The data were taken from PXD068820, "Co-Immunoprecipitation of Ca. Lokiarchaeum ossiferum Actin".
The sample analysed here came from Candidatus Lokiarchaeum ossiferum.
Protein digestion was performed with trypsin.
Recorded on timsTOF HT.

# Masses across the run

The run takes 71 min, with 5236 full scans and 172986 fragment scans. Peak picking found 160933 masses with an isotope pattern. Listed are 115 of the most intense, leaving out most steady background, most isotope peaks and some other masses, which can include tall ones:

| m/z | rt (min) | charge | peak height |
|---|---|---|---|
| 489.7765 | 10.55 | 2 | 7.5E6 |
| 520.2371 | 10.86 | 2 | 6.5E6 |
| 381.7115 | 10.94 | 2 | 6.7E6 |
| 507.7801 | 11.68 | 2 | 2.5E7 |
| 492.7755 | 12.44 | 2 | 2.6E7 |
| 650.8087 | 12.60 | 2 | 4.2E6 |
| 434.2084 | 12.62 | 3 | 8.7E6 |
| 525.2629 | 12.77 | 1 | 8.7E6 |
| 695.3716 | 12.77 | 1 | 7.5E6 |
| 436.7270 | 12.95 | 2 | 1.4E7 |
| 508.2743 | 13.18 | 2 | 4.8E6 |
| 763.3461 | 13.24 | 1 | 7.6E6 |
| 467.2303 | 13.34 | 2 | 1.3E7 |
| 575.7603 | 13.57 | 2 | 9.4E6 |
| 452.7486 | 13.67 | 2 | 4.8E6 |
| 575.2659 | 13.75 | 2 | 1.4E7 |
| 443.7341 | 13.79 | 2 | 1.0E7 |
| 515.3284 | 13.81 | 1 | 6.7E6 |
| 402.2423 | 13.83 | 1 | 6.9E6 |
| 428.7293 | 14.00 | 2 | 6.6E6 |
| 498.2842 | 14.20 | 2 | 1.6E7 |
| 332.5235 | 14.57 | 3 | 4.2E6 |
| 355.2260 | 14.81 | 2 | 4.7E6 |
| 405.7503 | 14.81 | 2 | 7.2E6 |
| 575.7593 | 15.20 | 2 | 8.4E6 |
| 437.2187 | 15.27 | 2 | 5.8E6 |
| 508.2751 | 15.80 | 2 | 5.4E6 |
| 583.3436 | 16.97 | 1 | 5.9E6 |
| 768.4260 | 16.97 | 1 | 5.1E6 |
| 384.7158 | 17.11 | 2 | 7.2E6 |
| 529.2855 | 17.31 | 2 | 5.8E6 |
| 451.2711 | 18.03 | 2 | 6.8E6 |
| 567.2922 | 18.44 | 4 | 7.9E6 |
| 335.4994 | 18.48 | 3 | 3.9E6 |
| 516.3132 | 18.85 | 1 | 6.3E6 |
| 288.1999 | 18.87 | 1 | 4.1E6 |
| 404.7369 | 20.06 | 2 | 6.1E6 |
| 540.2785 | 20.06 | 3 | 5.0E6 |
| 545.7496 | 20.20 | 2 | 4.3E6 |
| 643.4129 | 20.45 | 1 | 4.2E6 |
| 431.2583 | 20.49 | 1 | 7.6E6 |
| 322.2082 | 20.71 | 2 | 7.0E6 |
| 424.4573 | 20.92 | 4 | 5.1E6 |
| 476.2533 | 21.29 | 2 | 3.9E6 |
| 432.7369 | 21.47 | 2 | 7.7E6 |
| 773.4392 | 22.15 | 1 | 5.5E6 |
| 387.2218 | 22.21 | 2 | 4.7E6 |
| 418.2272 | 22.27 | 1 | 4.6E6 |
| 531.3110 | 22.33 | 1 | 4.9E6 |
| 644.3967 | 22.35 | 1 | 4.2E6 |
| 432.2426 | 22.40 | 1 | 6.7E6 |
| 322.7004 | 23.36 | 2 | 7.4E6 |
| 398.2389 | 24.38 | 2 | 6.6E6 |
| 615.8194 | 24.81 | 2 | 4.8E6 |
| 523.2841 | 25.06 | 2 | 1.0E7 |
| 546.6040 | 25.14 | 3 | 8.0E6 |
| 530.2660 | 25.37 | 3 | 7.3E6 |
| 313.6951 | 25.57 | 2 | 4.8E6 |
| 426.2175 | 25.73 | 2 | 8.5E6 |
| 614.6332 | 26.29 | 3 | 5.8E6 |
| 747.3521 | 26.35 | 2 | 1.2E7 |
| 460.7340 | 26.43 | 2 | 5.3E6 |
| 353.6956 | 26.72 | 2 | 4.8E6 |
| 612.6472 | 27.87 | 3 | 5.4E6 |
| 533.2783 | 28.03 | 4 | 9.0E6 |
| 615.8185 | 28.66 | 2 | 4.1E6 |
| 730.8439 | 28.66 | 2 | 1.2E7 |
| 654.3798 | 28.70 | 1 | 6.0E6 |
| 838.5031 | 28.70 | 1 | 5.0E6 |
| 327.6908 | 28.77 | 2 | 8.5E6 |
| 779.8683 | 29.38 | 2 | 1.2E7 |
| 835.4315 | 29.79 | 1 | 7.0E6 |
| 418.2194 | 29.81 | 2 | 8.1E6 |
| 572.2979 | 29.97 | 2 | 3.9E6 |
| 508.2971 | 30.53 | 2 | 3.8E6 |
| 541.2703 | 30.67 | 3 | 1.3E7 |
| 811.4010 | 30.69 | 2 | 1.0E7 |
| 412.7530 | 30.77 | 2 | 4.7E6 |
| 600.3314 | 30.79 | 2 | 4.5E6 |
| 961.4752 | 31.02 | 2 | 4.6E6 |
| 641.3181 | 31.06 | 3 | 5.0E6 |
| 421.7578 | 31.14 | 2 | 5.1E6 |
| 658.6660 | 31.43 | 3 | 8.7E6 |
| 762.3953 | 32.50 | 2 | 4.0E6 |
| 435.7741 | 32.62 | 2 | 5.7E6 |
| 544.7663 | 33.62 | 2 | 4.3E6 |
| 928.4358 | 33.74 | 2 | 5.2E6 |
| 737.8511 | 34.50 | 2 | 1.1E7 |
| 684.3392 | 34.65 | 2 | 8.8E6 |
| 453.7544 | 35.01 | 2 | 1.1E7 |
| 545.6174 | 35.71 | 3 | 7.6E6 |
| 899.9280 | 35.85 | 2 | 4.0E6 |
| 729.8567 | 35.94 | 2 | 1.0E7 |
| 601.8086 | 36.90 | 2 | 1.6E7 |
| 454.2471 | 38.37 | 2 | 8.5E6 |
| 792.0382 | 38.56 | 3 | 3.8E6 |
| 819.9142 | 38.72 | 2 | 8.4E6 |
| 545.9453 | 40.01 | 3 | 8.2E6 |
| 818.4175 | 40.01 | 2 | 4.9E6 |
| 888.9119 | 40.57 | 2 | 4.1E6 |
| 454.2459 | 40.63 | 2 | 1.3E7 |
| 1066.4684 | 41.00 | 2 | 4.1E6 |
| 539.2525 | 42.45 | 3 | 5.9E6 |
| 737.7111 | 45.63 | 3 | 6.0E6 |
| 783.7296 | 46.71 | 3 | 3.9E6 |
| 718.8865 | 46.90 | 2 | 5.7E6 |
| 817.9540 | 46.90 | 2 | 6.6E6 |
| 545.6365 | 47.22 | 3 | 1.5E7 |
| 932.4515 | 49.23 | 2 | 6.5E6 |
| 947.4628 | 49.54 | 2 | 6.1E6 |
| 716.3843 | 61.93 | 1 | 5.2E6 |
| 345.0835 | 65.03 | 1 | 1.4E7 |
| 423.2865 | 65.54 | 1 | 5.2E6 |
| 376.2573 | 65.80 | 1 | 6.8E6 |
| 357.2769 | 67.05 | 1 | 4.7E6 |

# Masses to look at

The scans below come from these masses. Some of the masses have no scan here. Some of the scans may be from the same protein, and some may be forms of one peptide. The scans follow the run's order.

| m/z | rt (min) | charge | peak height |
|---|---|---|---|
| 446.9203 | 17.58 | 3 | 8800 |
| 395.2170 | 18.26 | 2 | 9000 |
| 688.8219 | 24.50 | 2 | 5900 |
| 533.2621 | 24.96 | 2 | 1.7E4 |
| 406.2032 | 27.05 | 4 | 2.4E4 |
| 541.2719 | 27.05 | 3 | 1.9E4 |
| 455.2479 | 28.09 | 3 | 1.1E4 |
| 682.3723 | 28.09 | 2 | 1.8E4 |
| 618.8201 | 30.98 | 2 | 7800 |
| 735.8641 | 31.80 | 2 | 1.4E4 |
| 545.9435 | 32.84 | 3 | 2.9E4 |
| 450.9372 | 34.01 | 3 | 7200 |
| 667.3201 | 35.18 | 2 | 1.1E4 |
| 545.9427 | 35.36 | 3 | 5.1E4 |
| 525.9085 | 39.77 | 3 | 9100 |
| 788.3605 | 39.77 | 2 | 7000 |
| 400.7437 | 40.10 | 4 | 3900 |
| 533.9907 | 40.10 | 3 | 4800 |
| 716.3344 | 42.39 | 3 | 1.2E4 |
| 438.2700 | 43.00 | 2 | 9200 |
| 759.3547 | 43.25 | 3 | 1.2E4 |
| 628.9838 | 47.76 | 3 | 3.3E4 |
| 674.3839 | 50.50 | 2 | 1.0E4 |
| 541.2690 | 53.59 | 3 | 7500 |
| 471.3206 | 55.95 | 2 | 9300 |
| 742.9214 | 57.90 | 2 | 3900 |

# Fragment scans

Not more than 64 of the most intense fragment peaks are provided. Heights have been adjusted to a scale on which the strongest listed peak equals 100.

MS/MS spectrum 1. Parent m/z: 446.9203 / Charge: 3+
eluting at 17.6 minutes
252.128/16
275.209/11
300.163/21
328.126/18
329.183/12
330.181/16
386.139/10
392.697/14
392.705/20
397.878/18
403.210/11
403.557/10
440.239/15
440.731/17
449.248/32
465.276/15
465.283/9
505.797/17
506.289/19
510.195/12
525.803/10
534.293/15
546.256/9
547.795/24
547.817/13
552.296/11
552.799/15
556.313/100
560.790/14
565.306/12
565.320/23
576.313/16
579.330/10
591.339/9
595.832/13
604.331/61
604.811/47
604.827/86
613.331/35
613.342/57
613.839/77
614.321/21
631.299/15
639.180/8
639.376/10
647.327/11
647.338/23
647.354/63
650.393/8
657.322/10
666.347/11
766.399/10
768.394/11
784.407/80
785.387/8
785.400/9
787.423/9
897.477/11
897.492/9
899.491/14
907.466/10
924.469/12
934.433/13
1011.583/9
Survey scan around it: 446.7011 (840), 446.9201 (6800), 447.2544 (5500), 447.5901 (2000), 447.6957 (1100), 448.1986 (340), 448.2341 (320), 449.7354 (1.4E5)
Ion assignments: 275.209 -> y2 | 329.183 -> b3 | 392.705 -> y7(2+) | 440.239 -> y8-H2O(2+) | 440.731 -> y8-NH3(2+) | 449.248 -> y8(2+) | 465.283 -> internal TLIH | 505.797 -> y9(2+) | 547.795 -> y10-NH3(2+) | 556.313 -> y10(2+) | 604.331 -> y11-H2O(2+) | 604.827 -> y11-NH3(2+) | 613.331 -> y11(2+) | 647.354 -> y6 | 766.399 -> y7-H2O | 784.407 -> y7 | 897.492 -> y8
Ranking:
1) INTLIHSNGNKK, very high, 99%
Protein: Large ribosomal subunit protein uL23 (rpl23, A0ABY6HVP3)

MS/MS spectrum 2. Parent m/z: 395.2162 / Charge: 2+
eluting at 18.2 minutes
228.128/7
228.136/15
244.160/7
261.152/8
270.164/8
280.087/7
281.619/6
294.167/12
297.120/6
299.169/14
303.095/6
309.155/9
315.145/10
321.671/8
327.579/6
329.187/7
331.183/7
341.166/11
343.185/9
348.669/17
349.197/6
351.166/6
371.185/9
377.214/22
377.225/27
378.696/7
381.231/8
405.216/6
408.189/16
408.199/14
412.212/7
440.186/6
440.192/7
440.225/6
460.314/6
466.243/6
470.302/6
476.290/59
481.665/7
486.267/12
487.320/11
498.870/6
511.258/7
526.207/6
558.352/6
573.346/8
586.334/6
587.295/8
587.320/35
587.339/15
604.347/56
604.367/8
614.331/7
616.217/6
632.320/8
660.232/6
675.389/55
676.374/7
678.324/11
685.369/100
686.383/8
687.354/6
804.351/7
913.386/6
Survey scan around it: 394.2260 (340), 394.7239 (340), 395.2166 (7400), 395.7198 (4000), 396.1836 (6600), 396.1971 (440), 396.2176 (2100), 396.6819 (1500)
Ion assignments: 294.167 -> y5-NH3(2+) | 297.120 -> b3-NH3 | 377.225 -> y3 | 476.290 -> y4 | 587.320 -> y5-NH3 | 604.347 -> y5 | 675.389 -> y6
Ranking:
1) NAQVMVK, high, 95%
Protein: K(+)-insensitive pyrophosphate-energized proton pump (hppA, A0ABY6HLR5)

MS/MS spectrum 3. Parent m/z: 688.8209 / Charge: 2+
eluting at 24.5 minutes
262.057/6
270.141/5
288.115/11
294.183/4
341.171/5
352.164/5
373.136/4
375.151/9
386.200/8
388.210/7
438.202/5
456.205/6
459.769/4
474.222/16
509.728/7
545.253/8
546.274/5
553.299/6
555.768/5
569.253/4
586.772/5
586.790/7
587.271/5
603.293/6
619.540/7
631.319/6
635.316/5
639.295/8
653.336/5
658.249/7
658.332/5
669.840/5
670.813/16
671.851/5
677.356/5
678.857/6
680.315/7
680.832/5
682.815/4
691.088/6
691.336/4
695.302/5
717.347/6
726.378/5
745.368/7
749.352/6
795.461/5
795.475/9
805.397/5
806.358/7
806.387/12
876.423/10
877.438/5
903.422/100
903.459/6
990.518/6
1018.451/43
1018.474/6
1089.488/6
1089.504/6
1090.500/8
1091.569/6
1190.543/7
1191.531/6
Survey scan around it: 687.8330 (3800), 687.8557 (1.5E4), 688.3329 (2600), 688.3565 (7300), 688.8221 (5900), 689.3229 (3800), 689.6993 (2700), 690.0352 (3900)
Ion assignments: 270.141 -> b3-H2O | 373.136 -> internal NEE | 375.151 -> internal STAD | 456.205 -> b5-H2O | 474.222 -> b5 | 509.728 -> y9(2+) | 545.253 -> y10(2+) | 586.772 -> y11-H2O(2+) | 587.271 -> y11-H2O(2+) 13C | 635.316 -> y5 | 639.295 -> y12(2+) | 658.249 -> internal PGNEEM | 680.315 -> precursor-NH3(2+) | 749.352 -> y6 | 806.358 -> y7 | 903.422 -> y8 | 1018.451 -> y9 | 1089.488 -> y10 | 1090.500 -> y10 13C | 1190.543 -> y11
Ranking:
1) VSTADPGNEEMVK, very high, 99%
Protein: K(+)-insensitive pyrophosphate-energized proton pump (hppA, A0ABY6HLR5)

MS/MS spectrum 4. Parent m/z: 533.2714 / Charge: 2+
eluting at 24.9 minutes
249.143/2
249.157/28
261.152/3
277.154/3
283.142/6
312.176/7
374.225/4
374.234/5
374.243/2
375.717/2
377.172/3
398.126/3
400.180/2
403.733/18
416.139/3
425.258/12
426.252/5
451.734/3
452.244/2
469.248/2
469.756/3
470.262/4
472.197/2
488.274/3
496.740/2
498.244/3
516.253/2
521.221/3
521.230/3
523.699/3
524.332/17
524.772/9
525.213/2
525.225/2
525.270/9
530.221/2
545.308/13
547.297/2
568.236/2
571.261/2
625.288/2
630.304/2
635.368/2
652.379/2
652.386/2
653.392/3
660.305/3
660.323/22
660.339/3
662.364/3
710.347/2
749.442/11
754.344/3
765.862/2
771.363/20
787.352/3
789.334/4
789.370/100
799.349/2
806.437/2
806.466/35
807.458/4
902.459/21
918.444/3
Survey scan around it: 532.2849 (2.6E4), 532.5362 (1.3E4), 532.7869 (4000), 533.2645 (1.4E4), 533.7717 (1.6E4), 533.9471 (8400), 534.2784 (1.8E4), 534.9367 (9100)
Ion assignments: 249.157 -> a2 | 261.152 -> y3 | 277.154 -> b2 | 374.243 -> y4 | 400.180 -> internal DGNL | 416.139 -> internal EDGN | 451.734 -> y9(2+) | 488.274 -> y5 | 521.221 -> b4 | 545.308 -> y6 | 660.339 -> y7 | 771.363 -> y8-H2O | 787.352 -> b7-H2O | 789.370 -> y8 | 902.459 -> y9
Ranking:
1) YIEDGNLGGK, high, 90%
Protein: K(+)-insensitive pyrophosphate-energized proton pump (hppA, A0ABY6HLR5)
Probable co-eluting peptide: EMGPQVIHR, charge 2, m/z 533.78; its peaks: 312.176 -> y2 | 425.258 -> y3 | 524.332 -> y4 | 652.386 -> y5 | 749.442 -> y6 | 806.466 -> y7

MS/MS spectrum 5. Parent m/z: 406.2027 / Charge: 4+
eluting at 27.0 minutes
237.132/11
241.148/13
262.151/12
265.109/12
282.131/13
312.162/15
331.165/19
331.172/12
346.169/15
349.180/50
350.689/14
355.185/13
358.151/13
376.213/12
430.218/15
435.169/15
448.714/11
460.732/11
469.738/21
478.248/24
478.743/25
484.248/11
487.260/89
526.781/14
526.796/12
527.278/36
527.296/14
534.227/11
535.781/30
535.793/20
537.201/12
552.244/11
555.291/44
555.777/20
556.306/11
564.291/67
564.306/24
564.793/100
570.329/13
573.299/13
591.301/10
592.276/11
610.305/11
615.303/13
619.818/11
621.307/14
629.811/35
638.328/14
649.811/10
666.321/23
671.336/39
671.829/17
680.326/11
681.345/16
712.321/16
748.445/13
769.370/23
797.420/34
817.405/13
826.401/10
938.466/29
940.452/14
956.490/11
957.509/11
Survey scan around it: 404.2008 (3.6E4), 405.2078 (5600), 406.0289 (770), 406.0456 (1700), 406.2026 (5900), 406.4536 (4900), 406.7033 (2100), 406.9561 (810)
Ion assignments: 262.151 -> y2 | 331.172 -> y3-H2O | 346.169 -> b3-H2O | 349.180 -> y3 | 430.218 -> y7-NH3(2+) | 478.248 -> y8-H2O(2+) | 478.743 -> y8-NH3(2+) | 487.260 -> y8(2+) | 526.781 -> y9-H2O(2+) | 527.278 -> y9-NH3(2+) | 534.227 -> b5-H2O | 535.781 -> y9(2+) | 552.244 -> b5 | 555.291 -> y10-H2O(2+) | 555.777 -> y10-NH3(2+) | 564.291 -> y10(2+) | 573.299 -> y5-H2O | 591.301 -> y5 | 621.307 -> y11-NH3(2+) | 629.811 -> y11(2+) | 671.336 -> y12-H2O(2+) | 671.829 -> b12-H2O(2+) | 680.326 -> y12(2+) | 956.490 -> y8-NH3
Ranking:
1) VYTMGPPREELSSR, very high, 99%

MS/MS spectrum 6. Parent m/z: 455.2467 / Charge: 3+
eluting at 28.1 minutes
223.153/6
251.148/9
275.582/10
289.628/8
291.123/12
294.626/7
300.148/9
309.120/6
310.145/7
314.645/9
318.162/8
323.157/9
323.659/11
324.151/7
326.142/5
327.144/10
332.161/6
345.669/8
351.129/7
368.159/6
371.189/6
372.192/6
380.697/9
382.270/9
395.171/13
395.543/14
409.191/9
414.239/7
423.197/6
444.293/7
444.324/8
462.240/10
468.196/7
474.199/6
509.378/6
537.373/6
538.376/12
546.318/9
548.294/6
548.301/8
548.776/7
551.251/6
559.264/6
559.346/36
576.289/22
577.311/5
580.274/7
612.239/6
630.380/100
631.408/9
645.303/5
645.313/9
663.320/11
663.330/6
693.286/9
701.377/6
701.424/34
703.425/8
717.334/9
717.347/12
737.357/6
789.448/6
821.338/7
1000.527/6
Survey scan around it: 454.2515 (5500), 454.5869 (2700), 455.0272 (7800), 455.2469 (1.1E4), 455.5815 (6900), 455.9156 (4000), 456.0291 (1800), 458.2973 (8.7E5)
Ion assignments: 223.153 -> a2 | 251.148 -> b2 | 323.157 -> b6-H2O(2+) | 332.161 -> b6(2+) | 371.189 -> internal AADL | 444.324 -> y4 | 462.240 -> b4 | 548.294 -> y11-H2O(2+) | 548.776 -> y11-NH3(2+) | 559.264 -> b5-NH3 | 559.346 -> y5 | 576.289 -> b5 | 630.380 -> y6 | 645.313 -> b6-H2O | 663.320 -> b6 | 701.424 -> y7 | 717.334 -> b7-NH3
Ranking:
1) LHPNNSAADLAIK, very high, 99%
Protein: Large ribosomal subunit protein uL23 (rpl23, A0ABY6HVP3)

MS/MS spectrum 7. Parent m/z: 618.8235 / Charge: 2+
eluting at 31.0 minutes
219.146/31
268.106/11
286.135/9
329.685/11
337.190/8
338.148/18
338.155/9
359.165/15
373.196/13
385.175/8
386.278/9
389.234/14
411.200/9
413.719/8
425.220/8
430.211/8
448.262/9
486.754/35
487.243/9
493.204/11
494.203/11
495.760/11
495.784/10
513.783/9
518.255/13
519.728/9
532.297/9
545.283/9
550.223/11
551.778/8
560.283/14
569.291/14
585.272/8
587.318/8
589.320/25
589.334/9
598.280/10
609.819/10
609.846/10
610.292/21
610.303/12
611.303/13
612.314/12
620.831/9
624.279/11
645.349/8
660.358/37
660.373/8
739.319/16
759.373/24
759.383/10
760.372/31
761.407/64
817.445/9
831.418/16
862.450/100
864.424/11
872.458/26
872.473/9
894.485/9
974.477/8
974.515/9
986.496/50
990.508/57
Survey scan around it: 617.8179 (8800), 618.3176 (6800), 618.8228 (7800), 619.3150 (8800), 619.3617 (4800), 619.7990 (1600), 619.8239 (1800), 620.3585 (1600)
Ion assignments: 219.146 -> a2 | 389.234 -> y3 | 486.754 -> y9-H2O(2+) | 487.243 -> y9-NH3(2+) | 495.760 -> y9(2+) | 560.283 -> y10-H2O(2+) | 569.291 -> y10(2+) | 589.320 -> y5 | 609.819 -> precursor-H2O(2+) | 660.358 -> y6 | 761.407 -> y7 | 862.450 -> y8 | 990.508 -> y9
Ranking:
1) VFQTTAAEIEK, very high, 99%
Protein: Metallohydrolase (NEF87_002243, A0ABY6HR24)

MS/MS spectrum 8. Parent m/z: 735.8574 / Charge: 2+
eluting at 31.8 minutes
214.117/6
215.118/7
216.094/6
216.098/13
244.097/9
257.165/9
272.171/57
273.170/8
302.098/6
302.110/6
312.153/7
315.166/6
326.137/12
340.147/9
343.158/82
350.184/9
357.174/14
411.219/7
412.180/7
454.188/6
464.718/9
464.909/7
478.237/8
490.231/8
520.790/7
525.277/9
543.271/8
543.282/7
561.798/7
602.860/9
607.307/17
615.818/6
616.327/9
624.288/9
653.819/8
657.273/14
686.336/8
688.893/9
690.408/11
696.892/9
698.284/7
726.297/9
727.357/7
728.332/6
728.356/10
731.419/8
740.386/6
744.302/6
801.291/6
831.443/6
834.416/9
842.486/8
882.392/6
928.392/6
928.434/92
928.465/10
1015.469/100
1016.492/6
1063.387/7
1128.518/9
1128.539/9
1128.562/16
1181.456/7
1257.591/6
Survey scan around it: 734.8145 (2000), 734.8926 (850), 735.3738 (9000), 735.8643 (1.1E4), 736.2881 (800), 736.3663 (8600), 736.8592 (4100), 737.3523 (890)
Ion assignments: 214.117 -> b2 | 272.171 -> y2 | 315.166 -> a3 | 326.137 -> b3-NH3 | 343.158 -> b3 | 357.174 -> internal NEI | 464.718 -> y8(2+) | 525.277 -> b5-H2O | 543.282 -> b5 | 657.273 -> internal PEIDSD | 686.336 -> y12(2+) | 727.357 -> precursor-NH3(2+) | 928.434 -> y8 | 1015.469 -> y9 | 1128.562 -> y10 | 1257.591 -> y11
Ranking:
1) VNEISPEIDSDPR, very high, 99%
Protein: Aspartate carbamoyltransferase (pyrB, A0ABY6HQW9)

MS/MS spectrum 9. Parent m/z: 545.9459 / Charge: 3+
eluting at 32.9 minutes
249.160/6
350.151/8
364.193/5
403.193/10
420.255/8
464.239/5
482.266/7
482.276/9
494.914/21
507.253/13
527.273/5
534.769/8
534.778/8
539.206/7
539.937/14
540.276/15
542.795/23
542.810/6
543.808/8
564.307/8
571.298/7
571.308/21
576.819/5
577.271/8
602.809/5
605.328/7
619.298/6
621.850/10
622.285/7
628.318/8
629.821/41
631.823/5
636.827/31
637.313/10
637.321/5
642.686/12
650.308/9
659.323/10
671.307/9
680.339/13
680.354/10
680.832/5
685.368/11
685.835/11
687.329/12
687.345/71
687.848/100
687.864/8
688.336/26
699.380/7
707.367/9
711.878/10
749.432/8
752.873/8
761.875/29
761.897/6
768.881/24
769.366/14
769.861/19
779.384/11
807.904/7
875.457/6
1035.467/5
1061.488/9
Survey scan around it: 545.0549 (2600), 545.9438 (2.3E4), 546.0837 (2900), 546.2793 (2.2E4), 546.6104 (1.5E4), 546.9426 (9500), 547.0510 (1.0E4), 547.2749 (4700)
Against scan 5, this peptide measures about 14.03 Da heavier. Moved by the same mass, divided by the ion's charge: scan 5's y5 to 605.328, y9(2+) to 542.795, y10(2+) to 571.298, y11(2+) to 636.827, y12(2+) to 687.345.
Ion assignments: 364.193 -> b3 | 507.253 -> b9-H2O(2+) | 539.937 -> precursor-H2O(3+) | 540.276 -> precursor-NH3(3+) | 542.795 -> y9(2+) | 571.298 -> y10(2+) | 605.328 -> y5 | 628.318 -> y11-NH3(2+) | 636.827 -> y11(2+) | 687.345 -> y12(2+) | 687.848 -> b12(2+) | 768.881 -> y13(2+)
Ranking:
1) VYTMGPPREE[+14.0157]LSSR, low, 60%
2) VYTMGPPREELSSR[+14.0157], very low, 10%
3) VYTMGPPRE[+14.0157]ELSSR, very low, 5%
4) VYTMGPPR[+14.0157]EELSSR, very low, 5%
The fragments leave the site open.

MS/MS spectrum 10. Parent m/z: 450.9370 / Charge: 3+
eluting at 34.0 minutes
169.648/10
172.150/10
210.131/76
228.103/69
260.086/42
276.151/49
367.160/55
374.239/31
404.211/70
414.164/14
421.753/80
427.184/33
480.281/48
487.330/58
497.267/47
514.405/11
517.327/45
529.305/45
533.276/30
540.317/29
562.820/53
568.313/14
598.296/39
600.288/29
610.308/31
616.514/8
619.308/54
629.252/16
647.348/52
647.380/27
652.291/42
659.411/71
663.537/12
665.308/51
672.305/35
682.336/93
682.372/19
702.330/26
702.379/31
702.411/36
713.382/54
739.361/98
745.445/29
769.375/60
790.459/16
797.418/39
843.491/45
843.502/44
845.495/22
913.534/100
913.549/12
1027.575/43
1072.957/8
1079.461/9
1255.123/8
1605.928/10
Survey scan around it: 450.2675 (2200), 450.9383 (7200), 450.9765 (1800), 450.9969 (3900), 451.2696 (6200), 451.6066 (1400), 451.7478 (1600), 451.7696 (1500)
Ion assignments: 421.753 -> y7(2+) | 517.327 -> y4 | 562.820 -> y10(2+) | 745.445 -> y6 | 913.534 -> y8 | 1027.575 -> y9
Ranking:
1) LLPNAPVEEIKK, very high, 99%
Protein: Metallohydrolase (NEF87_002243, A0ABY6HR24)

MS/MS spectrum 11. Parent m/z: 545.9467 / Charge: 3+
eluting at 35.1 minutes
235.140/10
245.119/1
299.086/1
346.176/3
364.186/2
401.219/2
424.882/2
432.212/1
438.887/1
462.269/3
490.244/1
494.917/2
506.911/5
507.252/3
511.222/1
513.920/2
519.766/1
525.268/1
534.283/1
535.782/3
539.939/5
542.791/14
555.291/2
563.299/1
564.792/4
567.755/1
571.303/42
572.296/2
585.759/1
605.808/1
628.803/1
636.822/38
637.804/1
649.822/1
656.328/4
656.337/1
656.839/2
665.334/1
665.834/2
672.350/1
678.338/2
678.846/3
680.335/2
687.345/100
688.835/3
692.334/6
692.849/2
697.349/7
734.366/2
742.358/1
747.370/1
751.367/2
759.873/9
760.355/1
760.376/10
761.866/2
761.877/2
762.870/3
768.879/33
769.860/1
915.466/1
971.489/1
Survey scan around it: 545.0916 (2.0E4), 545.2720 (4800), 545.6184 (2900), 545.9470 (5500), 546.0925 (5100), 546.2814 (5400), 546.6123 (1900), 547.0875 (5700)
Ion assignments: 346.176 -> b3-H2O | 364.186 -> b3 | 424.882 -> y11(3+) | 462.269 -> y4 | 534.283 -> y9-NH3(2+) | 539.939 -> precursor-H2O(3+) | 542.791 -> y9(2+) | 571.303 -> y10(2+) | 636.822 -> y11(2+) | 678.338 -> y12-H2O(2+) | 678.846 -> y12-H2O(2+) 13C | 687.345 -> y12(2+) | 734.366 -> y6 | 759.873 -> y13-H2O(2+) | 760.355 -> y13-NH3(2+) | 760.376 -> y13-H2O(2+) 13C | 768.879 -> y13(2+)
Ranking:
1) VYTMGPPRE[+14.0157]ELSSR, low, 45%
2) VYTMGPPREE[+14.0157]LSSR, low, 45%
The fragments leave the site open.

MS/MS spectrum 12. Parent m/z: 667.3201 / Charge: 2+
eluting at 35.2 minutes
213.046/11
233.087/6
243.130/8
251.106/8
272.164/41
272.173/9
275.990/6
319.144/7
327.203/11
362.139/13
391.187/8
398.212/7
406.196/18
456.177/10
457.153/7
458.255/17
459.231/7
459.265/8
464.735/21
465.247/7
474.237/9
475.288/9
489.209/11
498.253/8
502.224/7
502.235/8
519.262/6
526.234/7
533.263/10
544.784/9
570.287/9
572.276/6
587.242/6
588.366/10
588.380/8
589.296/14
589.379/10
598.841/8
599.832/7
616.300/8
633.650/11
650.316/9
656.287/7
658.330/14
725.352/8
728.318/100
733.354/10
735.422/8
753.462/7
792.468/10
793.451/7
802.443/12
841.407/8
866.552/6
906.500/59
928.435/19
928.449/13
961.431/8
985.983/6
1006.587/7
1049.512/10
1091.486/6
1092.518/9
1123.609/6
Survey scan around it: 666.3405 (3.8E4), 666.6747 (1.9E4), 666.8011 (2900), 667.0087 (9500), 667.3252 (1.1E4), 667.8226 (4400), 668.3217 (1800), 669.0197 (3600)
Ion assignments: 243.130 -> b2 | 272.173 -> y2 | 406.196 -> b3 | 457.153 -> internal PEDD | 502.224 -> y4 | 728.318 -> y6 | 841.407 -> y7 | 928.435 -> y8 | 1091.486 -> y9
Ranking:
1) IEYSLPEDDPR, very high, 99%
Protein: K(+)-insensitive pyrophosphate-energized proton pump (hppA, A0ABY6HLR5)

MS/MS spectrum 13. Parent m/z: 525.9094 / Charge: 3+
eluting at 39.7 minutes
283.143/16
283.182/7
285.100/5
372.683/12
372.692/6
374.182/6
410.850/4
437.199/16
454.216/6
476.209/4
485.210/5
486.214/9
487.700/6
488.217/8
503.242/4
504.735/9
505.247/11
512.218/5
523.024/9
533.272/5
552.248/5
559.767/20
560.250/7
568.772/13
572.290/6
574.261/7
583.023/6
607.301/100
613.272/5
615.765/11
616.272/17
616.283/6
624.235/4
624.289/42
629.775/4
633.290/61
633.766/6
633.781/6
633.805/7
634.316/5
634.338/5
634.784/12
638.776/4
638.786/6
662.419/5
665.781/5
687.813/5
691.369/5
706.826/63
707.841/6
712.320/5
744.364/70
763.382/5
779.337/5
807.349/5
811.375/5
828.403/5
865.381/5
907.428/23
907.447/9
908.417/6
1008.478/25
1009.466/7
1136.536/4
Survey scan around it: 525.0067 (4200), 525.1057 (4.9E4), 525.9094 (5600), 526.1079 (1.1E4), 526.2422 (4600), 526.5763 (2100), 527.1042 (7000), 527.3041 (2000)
Ion assignments: 283.143 -> a2 | 372.683 -> y6(2+) | 437.199 -> y3 | 454.216 -> y7(2+) | 476.209 -> b7-H2O(2+) | 485.210 -> b7(2+) | 504.735 -> y8(2+) | 559.767 -> y9-H2O(2+) | 560.250 -> y9-NH3(2+) | 568.772 -> y9(2+) | 607.301 -> y5 | 624.289 -> y10-H2O(2+) | 633.290 -> y10(2+) | 706.826 -> y11(2+) | 744.364 -> y6 | 907.428 -> y7 | 1008.478 -> y8 | 1136.536 -> y9
Ranking:
1) YFEQTYHGLMMR, very high, 99%
Protein: Aspartate carbamoyltransferase (pyrB, A0ABY6HQW9)

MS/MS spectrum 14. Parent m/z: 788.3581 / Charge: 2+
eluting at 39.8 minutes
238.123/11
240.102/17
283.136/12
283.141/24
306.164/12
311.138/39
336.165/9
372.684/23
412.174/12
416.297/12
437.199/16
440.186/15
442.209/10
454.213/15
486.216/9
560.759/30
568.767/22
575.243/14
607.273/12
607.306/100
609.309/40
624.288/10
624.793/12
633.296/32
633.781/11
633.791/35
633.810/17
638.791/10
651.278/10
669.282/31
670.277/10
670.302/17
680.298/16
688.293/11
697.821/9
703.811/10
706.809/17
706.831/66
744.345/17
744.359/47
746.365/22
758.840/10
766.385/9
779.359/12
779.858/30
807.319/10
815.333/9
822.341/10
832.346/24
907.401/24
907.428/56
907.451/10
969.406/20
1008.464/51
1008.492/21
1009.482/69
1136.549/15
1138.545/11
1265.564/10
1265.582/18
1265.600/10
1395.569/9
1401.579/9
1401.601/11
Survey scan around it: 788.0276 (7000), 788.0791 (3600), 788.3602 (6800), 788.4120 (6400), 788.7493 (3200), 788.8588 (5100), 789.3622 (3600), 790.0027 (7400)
The same neutral mass as scan 13, at another charge and at about the same time. Shared peaks include scan 13's y6(2+), y7, y7(2+), y8, y9, y9(2+), y10(2+) and y11(2+).
Ion assignments: 283.141 -> a2 | 306.164 -> y2 | 311.138 -> b2 | 372.684 -> y6(2+) | 437.199 -> y3 | 440.186 -> b3 | 454.213 -> y7(2+) | 568.767 -> y9(2+) | 607.306 -> y5 | 624.288 -> y10-H2O(2+) | 624.793 -> y10-H2O(2+) 13C | 633.296 -> y10(2+) | 633.791 -> y10(2+) 13C | 651.278 -> b5-H2O | 669.282 -> b5 | 697.821 -> y11-H2O(2+) | 706.831 -> y11(2+) | 744.359 -> y6 | 779.359 -> precursor-H2O(2+) | 779.858 -> precursor-NH3(2+) | 815.333 -> b6-NH3 | 832.346 -> b6 | 907.428 -> y7 | 969.406 -> b7 | 1008.464 -> y8 | 1136.549 -> y9 | 1265.582 -> y10 | 1401.601 -> b11
Ranking:
1) YFEQTYHGLMMR, very high, 99%
Protein: Aspartate carbamoyltransferase (pyrB, A0ABY6HQW9)

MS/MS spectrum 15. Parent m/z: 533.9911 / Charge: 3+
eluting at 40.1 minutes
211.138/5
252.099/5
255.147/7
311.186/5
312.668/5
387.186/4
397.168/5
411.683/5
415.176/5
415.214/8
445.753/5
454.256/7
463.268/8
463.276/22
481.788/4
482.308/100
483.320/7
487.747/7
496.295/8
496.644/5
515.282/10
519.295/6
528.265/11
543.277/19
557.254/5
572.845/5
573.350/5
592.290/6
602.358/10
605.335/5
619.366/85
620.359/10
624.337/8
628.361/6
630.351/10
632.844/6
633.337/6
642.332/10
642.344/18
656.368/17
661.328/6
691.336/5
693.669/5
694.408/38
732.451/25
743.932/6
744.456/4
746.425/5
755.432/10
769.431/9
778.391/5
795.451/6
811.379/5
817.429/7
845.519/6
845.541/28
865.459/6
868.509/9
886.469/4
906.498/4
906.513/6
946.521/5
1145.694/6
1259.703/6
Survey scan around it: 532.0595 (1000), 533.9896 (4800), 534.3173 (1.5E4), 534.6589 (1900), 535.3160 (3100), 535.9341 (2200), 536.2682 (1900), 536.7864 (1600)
Ion assignments: 255.147 -> y2-NH3 | 312.668 -> b6-H2O(2+) | 463.276 -> y12(3+) | 482.308 -> y4 | 496.295 -> y13(3+) | 572.845 -> y10(2+) | 573.350 -> y10(2+) 13C | 619.366 -> y5 | 624.337 -> b6-H2O | 630.351 -> y11(2+) | 642.344 -> b6 | 694.408 -> y12(2+) | 732.451 -> y6 | 743.932 -> y13(2+) | 755.432 -> b7 | 845.541 -> y7 | 868.509 -> b8 | 1259.703 -> y11
Ranking:
1) LVKDDAIILHPLPR, very high, 99%
Protein: Aspartate carbamoyltransferase (pyrB, A0ABY6HQW9)

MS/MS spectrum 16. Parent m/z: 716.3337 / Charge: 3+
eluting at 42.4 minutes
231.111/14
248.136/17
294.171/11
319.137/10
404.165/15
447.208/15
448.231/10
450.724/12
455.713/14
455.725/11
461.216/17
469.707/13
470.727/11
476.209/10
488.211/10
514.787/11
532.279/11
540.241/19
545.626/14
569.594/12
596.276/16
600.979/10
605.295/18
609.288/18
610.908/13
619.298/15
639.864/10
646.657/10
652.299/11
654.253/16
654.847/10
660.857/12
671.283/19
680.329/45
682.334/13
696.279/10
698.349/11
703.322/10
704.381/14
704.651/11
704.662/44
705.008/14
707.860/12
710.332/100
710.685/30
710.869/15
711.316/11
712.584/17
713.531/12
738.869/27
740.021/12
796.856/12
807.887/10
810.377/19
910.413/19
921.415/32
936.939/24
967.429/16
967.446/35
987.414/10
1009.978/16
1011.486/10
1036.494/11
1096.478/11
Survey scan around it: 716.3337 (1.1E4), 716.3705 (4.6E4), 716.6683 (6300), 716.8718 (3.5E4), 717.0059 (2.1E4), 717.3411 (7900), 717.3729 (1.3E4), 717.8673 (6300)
Ion assignments: 248.136 -> a2 | 455.713 -> y8(2+) | 461.216 -> b8-NH3(2+) | 540.241 -> y10-NH3(2+) | 596.276 -> y11-H2O(2+) | 605.295 -> y11(2+) | 609.288 -> y5 | 619.298 -> b11(2+) | 654.253 -> b5-NH3 | 671.283 -> b5 | 680.329 -> y6 | 710.332 -> precursor-H2O(3+) | 738.869 -> y14(2+) | 796.856 -> b15-NH3(2+) | 910.413 -> y8 | 921.415 -> b8-NH3 | 967.429 -> y9 | 1009.978 -> y18(2+) | 1096.478 -> y10
Ranking:
1) QFEEHPGILEGTEAADFEK, high, 90%
Protein: K(+)-insensitive pyrophosphate-energized proton pump (hppA, A0ABY6HLR5)

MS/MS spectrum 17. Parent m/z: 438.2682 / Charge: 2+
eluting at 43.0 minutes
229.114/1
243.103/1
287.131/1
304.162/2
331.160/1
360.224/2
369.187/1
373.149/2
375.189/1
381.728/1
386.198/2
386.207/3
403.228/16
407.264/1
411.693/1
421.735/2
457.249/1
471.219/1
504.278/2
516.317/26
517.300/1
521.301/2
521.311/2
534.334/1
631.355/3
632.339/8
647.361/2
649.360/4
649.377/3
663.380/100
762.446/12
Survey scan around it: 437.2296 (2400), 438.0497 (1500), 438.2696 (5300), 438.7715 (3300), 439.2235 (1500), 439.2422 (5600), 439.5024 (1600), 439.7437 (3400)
Ion assignments: 287.131 -> y2-NH3 | 304.162 -> y2 | 360.224 -> b3 | 381.728 -> y6(2+) | 386.207 -> y3-NH3 | 403.228 -> y3 | 516.317 -> y4 | 663.380 -> y5 | 762.446 -> y6
Ranking:
1) LVFIVER, very high, 98%
Protein: Large ribosomal subunit protein uL23 (rpl23, A0ABY6HVP3)

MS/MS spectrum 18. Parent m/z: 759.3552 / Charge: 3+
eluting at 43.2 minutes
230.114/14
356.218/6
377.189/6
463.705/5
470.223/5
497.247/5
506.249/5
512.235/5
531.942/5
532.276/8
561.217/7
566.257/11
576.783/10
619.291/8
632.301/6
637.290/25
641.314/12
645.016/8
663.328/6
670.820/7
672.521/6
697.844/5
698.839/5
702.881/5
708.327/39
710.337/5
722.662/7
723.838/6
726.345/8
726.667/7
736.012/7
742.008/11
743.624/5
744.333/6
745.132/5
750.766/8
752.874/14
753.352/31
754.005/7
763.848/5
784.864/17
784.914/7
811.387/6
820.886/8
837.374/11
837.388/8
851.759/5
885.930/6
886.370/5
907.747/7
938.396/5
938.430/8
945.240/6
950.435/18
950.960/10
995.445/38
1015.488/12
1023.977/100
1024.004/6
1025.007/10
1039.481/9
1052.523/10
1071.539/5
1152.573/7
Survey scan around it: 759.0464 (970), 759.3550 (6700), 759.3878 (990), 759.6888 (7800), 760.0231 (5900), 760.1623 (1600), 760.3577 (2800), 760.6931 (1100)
Ion assignments: 230.114 -> b2 | 356.218 -> internal ILE | 377.189 -> b3 | 463.705 -> b8(2+) | 566.257 -> y4 | 576.783 -> b10(2+) | 619.291 -> y11(2+) | 632.301 -> b11-H2O(2+) | 637.290 -> y5 | 641.314 -> b11(2+) | 708.327 -> y6 | 752.874 -> y14(2+) | 753.352 -> precursor-H2O(3+) | 784.864 -> b14(2+) | 811.387 -> b15-H2O(2+) | 837.374 -> y7 | 885.930 -> y16(2+) | 938.430 -> y8 | 950.435 -> y17(2+) | 995.445 -> y9 | 1023.977 -> y18(2+) | 1039.481 -> b9 | 1152.573 -> b10
Ranking:
1) TQFEEHPGILEGTEAADFER, very high, 99%
Protein: a variant or close relative of K(+)-insensitive pyrophosphate-energized proton pump (hppA, A0ABY6HLR5)

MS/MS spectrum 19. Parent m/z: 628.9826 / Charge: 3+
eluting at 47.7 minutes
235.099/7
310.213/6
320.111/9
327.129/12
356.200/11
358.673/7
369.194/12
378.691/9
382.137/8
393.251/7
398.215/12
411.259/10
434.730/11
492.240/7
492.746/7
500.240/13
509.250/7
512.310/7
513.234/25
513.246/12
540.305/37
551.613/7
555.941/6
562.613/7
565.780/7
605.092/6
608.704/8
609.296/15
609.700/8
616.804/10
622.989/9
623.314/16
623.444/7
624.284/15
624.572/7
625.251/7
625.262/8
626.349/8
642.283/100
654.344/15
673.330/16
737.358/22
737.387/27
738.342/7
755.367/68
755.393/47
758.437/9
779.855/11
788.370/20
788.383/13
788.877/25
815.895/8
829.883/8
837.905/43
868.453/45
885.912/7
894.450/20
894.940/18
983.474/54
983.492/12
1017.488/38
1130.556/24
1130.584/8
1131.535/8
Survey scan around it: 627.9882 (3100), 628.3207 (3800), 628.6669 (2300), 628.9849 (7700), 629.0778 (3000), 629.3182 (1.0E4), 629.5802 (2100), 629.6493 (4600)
Ion assignments: 310.213 -> b3 | 382.137 -> internal EDH | 393.251 -> b4-H2O | 398.215 -> y3 | 411.259 -> b4 | 434.730 -> y7(2+) | 492.240 -> y8(2+) | 492.746 -> y8(2+) 13C | 512.310 -> a5 | 513.246 -> y4 | 540.305 -> b5 | 565.780 -> y9(2+) | 622.989 -> precursor-H2O(3+) | 623.314 -> precursor-NH3(3+) | 624.284 -> y5-H2O | 625.262 -> y5-NH3 | 626.349 -> a6 | 642.283 -> y5 | 654.344 -> b6 | 673.330 -> y11(2+) | 737.358 -> y6-H2O | 737.387 -> b7-H2O | 738.342 -> y6-NH3 | 755.367 -> y6 | 755.393 -> b7 | 779.855 -> y13-NH3(2+) | 788.370 -> y13(2+) | 788.877 -> y13(2+) 13C | 837.905 -> y14(2+) | 868.453 -> y7 | 894.450 -> y15(2+) | 983.474 -> y8 | 1017.488 -> b9 | 1130.556 -> y9 | 1130.584 -> b10
Ranking:
1) PLVTENTFDLIEDHNK, very high, 99%
Protein: Large ribosomal subunit protein uL23 (rpl23, A0ABY6HVP3)

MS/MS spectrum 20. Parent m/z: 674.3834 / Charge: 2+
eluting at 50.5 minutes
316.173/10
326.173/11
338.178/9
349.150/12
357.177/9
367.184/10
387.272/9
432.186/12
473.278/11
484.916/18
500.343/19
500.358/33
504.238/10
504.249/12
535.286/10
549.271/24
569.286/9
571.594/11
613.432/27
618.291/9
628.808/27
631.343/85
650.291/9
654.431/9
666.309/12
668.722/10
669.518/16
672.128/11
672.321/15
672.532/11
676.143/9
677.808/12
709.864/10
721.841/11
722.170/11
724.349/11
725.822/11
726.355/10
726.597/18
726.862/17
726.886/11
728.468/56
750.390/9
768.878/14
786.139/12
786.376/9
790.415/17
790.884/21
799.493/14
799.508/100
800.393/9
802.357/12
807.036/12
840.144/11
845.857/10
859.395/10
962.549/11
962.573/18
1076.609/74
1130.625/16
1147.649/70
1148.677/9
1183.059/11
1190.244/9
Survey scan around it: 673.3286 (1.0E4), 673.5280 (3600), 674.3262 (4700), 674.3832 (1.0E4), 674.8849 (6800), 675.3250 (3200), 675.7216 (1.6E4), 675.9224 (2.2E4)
Ion assignments: 349.150 -> internal ANY | 387.272 -> y3 | 473.278 -> y8-NH3(2+) | 500.358 -> y4 | 549.271 -> b5 | 613.432 -> y5 | 728.468 -> y6 | 799.508 -> y7 | 962.573 -> y8 | 1076.609 -> y9 | 1130.625 -> y10-NH3 | 1147.649 -> y10
Ranking:
1) TVANYADIIVIR, very high, 99%
Protein: Aspartate carbamoyltransferase (pyrB, A0ABY6HQW9)

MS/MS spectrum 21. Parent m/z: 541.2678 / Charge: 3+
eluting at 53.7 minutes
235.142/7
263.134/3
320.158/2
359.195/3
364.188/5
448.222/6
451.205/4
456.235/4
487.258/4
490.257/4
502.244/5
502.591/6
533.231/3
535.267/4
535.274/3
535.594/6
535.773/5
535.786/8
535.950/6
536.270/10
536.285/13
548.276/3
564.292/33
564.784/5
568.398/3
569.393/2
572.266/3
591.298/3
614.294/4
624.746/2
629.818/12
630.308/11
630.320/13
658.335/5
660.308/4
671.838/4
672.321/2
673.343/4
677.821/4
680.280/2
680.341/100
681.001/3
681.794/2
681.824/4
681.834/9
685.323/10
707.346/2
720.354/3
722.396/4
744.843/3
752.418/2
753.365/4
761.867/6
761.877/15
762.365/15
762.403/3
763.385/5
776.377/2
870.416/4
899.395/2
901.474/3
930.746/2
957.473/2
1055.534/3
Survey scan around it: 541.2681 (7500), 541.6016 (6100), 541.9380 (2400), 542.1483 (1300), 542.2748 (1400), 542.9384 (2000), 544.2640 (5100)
Same neutral mass as scan 5, in a different charge state, but 27 min later. The peaks in common include that scan's y5, y8(2+), y9(2+), y10(2+), y11(2+) and y12(2+).
Ion assignments: 235.142 -> a2 | 263.134 -> b2 | 364.188 -> b3 | 487.258 -> y8(2+) | 535.267 -> precursor-H2O(3+) | 535.594 -> precursor-NH3(3+) | 535.786 -> y9(2+) | 564.292 -> y10(2+) | 572.266 -> b10-NH3(2+) | 591.298 -> y5 | 629.818 -> y11(2+) | 630.320 -> y11(2+) 13C | 671.838 -> b12-H2O(2+) | 672.321 -> b12-NH3(2+) | 680.341 -> y12(2+) | 720.354 -> y6 | 753.365 -> y13-NH3(2+) | 761.867 -> y13(2+)
Ranking:
1) VYTMGPPREELSSR, very high, 99%

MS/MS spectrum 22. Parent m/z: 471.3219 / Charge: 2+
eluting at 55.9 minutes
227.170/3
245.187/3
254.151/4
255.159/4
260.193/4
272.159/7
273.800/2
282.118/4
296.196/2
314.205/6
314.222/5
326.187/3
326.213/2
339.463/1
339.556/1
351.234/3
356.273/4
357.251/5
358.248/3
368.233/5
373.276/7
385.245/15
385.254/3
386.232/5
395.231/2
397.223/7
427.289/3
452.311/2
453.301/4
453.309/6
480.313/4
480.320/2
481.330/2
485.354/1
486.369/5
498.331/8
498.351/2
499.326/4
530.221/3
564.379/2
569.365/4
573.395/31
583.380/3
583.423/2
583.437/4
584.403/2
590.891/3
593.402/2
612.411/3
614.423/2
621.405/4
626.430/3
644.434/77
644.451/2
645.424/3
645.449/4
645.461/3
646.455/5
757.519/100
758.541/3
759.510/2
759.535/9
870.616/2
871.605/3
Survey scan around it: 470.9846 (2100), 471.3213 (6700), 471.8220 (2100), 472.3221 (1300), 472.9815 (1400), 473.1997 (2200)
Ion assignments: 254.151 -> internal LAS-H2O | 260.193 -> y2 | 272.159 -> internal LAS | 314.205 -> y6-NH3(2+) | 351.234 -> b4-H2O | 373.276 -> y3 | 385.245 -> internal LLAS | 427.289 -> y8-NH3(2+) | 486.369 -> y4 | 569.365 -> b6 | 573.395 -> y5 | 626.430 -> y6-H2O | 644.434 -> y6 | 757.519 -> y7 | 870.616 -> y8
Ranking:
1) ALLASILLK, very high, 99%
Protein: Aspartate carbamoyltransferase (pyrB, A0ABY6HQW9)

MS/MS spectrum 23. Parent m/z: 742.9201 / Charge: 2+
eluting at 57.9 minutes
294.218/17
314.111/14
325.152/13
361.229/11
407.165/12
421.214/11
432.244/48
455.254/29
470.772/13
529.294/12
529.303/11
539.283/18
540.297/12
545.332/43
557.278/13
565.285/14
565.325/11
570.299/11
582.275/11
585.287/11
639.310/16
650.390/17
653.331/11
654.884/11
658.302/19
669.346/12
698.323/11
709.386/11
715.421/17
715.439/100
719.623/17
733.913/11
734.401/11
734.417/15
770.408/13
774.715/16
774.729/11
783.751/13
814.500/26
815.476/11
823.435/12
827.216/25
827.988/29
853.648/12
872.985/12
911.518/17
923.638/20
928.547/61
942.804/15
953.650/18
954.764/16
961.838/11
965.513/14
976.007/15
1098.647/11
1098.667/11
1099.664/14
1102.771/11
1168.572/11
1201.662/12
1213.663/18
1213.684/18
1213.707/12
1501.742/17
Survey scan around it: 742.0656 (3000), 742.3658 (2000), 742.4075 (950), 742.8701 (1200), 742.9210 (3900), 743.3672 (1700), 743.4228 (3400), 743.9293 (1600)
Ion assignments: 432.244 -> y4 | 539.283 -> b6-H2O | 545.332 -> y5 | 653.331 -> b7-H2O | 654.884 -> y13-H2O(2+) | 715.439 -> y7 | 733.913 -> precursor-H2O(2+) | 734.401 -> precursor-NH3(2+) | 734.417 -> precursor-H2O(2+) 13C | 770.408 -> b8 | 814.500 -> y8 | 911.518 -> y9-NH3 | 928.547 -> y9 | 1098.647 -> y11 | 1213.684 -> y12
Ranking:
1) GTLDGLNVGLIGDLK, very high, 99%
Protein: Aspartate carbamoyltransferase (pyrB, A0ABY6HQW9)

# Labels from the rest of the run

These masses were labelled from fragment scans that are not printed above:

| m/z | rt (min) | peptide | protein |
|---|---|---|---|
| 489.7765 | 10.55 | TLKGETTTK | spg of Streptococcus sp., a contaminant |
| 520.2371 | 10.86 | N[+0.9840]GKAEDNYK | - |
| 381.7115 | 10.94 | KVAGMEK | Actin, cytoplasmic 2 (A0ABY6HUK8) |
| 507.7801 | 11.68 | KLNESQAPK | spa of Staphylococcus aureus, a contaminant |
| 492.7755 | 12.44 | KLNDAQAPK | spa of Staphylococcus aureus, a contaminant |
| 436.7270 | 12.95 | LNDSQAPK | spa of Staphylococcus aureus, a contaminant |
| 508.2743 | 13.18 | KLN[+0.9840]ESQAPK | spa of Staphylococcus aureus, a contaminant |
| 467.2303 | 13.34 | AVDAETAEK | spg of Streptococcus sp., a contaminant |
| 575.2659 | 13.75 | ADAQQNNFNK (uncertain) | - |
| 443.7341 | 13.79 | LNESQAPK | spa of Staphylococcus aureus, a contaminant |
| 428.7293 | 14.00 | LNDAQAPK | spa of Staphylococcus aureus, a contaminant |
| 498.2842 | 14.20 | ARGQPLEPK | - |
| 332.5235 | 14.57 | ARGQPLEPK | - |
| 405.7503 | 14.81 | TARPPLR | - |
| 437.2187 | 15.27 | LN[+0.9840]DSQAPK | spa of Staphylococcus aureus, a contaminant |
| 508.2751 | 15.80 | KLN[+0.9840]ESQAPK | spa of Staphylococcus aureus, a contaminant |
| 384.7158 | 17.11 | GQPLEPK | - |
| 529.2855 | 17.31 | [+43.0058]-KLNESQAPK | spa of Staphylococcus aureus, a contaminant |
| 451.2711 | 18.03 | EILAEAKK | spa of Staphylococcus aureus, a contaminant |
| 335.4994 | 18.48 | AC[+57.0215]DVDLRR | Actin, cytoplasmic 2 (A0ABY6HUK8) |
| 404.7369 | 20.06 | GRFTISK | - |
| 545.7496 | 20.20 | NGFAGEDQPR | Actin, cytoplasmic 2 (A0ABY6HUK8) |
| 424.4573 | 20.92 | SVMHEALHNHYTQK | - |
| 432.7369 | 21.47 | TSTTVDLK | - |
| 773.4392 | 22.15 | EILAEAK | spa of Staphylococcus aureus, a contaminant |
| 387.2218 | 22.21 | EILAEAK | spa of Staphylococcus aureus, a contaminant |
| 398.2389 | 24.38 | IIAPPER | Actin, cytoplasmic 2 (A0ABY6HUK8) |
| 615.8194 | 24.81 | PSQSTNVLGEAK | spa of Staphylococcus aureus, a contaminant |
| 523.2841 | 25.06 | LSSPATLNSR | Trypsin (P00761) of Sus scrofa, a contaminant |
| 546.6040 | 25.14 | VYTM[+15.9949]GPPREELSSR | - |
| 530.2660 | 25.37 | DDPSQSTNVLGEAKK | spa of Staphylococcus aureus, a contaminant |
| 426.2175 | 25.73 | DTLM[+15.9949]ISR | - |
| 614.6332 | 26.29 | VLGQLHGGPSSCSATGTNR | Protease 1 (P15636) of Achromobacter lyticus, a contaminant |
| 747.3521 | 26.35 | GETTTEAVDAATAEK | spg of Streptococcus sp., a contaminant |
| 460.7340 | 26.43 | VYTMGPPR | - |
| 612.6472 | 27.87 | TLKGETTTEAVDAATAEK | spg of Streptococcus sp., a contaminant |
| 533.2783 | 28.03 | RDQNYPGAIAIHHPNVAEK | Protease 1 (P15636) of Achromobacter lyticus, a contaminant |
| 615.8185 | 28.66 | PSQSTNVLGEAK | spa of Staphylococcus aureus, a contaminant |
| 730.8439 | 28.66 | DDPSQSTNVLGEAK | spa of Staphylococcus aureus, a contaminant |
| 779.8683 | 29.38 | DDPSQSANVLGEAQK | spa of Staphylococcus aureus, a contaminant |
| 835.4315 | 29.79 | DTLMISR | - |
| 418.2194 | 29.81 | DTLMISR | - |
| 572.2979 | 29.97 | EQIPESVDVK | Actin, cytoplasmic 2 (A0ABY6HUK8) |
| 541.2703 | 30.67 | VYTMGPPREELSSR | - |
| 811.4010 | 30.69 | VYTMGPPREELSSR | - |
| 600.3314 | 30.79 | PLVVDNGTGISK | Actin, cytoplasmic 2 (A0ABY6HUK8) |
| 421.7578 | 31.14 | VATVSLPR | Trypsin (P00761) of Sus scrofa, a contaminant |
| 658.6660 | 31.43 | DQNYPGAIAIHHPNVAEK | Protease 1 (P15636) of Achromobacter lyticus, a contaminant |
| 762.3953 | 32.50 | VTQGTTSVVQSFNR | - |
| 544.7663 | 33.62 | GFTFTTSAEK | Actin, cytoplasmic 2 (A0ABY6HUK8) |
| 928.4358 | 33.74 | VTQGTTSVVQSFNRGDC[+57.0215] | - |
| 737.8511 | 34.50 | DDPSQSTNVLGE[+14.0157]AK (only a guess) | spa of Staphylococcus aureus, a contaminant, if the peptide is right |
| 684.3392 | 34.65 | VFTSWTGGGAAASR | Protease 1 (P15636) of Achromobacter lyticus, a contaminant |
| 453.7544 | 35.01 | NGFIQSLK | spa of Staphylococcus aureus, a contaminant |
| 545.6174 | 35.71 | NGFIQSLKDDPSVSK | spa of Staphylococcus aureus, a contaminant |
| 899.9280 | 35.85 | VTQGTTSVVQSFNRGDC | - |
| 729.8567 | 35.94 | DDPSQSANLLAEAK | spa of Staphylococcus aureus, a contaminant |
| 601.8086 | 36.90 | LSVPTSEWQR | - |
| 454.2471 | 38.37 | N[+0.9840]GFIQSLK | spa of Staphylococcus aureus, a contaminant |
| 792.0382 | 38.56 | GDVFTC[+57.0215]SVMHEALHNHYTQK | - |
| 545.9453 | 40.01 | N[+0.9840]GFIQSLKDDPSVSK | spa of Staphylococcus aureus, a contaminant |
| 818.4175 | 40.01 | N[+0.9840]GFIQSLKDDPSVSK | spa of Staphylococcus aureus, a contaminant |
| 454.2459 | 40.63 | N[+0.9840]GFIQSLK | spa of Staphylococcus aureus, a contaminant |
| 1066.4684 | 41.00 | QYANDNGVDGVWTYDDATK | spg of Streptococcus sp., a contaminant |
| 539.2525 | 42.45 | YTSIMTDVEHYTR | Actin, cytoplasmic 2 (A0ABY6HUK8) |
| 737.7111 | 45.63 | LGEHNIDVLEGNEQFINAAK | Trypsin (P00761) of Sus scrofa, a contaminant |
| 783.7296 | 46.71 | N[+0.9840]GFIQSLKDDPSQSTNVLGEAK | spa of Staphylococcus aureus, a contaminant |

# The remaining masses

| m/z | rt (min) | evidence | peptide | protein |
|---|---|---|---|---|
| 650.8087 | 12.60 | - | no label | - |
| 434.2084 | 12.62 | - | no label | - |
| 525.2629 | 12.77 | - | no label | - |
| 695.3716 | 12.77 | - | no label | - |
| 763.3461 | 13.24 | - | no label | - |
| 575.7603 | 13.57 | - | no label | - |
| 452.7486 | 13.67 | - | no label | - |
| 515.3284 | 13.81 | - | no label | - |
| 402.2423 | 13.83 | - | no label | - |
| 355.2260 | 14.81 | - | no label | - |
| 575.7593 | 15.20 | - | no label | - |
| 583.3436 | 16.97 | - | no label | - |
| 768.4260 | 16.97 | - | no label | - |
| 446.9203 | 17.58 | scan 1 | INTLIHSNGNKK | rpl23 |
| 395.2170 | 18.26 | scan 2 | NAQVMVK | hppA |
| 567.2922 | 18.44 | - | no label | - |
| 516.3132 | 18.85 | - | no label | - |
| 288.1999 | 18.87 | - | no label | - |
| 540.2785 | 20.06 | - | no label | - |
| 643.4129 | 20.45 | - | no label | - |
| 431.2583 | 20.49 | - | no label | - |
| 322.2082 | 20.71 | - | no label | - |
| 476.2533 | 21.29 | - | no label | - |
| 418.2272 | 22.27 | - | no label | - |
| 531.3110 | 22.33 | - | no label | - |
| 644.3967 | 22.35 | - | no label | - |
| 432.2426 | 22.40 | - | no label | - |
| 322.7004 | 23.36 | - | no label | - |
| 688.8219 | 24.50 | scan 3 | VSTADPGNEEMVK | hppA |
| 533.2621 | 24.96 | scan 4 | YIEDGNLGGK | hppA |
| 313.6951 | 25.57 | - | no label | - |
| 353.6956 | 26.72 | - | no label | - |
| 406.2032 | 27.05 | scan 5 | VYTMGPPREELSSR | - |
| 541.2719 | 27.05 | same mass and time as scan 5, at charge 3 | VYTMGPPREELSSR | - |
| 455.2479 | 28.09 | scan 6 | LHPNNSAADLAIK | rpl23 |
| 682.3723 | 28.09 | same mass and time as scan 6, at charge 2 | LHPNNSAADLAIK | rpl23 |
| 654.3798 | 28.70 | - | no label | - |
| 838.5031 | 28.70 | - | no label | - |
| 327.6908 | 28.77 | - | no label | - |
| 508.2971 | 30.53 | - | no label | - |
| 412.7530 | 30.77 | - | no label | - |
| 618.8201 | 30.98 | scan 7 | VFQTTAAEIEK | Metallohydrolase (A0ABY6HR24) |
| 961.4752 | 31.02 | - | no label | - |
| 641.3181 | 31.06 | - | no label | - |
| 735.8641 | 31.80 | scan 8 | VNEISPEIDSDPR | pyrB |
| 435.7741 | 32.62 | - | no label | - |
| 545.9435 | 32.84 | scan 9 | VYTMGPPREE[+14.0157]LSSR (site uncertain) | - |
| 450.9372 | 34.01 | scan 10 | LLPNAPVEEIKK | Metallohydrolase (A0ABY6HR24) |
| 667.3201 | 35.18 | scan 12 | IEYSLPEDDPR | hppA |
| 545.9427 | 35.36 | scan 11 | VYTMGPPRE[+14.0157]ELSSR (site uncertain) | - |
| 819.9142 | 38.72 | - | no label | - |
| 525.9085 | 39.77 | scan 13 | YFEQTYHGLMMR | pyrB |
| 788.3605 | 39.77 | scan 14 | YFEQTYHGLMMR | pyrB |
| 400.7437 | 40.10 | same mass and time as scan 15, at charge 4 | LVKDDAIILHPLPR | pyrB |
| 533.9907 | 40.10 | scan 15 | LVKDDAIILHPLPR | pyrB |
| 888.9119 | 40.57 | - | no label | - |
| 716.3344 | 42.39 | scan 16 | QFEEHPGILEGTEAADFEK | hppA |
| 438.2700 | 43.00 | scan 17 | LVFIVER | rpl23 |
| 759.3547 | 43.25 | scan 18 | TQFEEHPGILEGTEAADFER | a variant or close relative of hppA |
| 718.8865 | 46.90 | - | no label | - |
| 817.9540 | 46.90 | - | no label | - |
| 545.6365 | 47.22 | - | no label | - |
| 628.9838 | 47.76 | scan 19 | PLVTENTFDLIEDHNK | rpl23 |
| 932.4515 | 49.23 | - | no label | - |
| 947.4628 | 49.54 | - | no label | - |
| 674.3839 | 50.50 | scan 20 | TVANYADIIVIR | pyrB |
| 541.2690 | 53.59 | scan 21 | VYTMGPPREELSSR | - |
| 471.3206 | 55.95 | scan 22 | ALLASILLK | pyrB |
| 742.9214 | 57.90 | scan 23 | GTLDGLNVGLIGDLK | pyrB |
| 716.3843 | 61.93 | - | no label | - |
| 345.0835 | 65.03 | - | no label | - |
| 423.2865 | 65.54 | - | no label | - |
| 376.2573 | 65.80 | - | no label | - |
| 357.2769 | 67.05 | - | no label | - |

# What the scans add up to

- Scans 1, 6, 17 and 19: 4 peptides of Large ribosomal subunit protein uL23 (rpl23, A0ABY6HVP3). These scans cover residues 12-34, 56-67 and 72-84 of its 88 residues.
- Scans 2, 3, 4, 12, 16 and 18: 6 peptides of K(+)-insensitive pyrophosphate-energized proton pump (hppA, A0ABY6HLR5) or of its close relatives.
- Scans 7 and 10: 2 peptides of Metallohydrolase (NEF87_002243, A0ABY6HR24). These scans cover residues 291-313 of its 411 residues.
- Scans 8, 13, 14, 15, 20, 22 and 23: 6 peptides of Aspartate carbamoyltransferase (pyrB, A0ABY6HQW9). These scans cover residues 107-118, 162-176, 268-294, 297-308 and 310-318 of its 321 residues.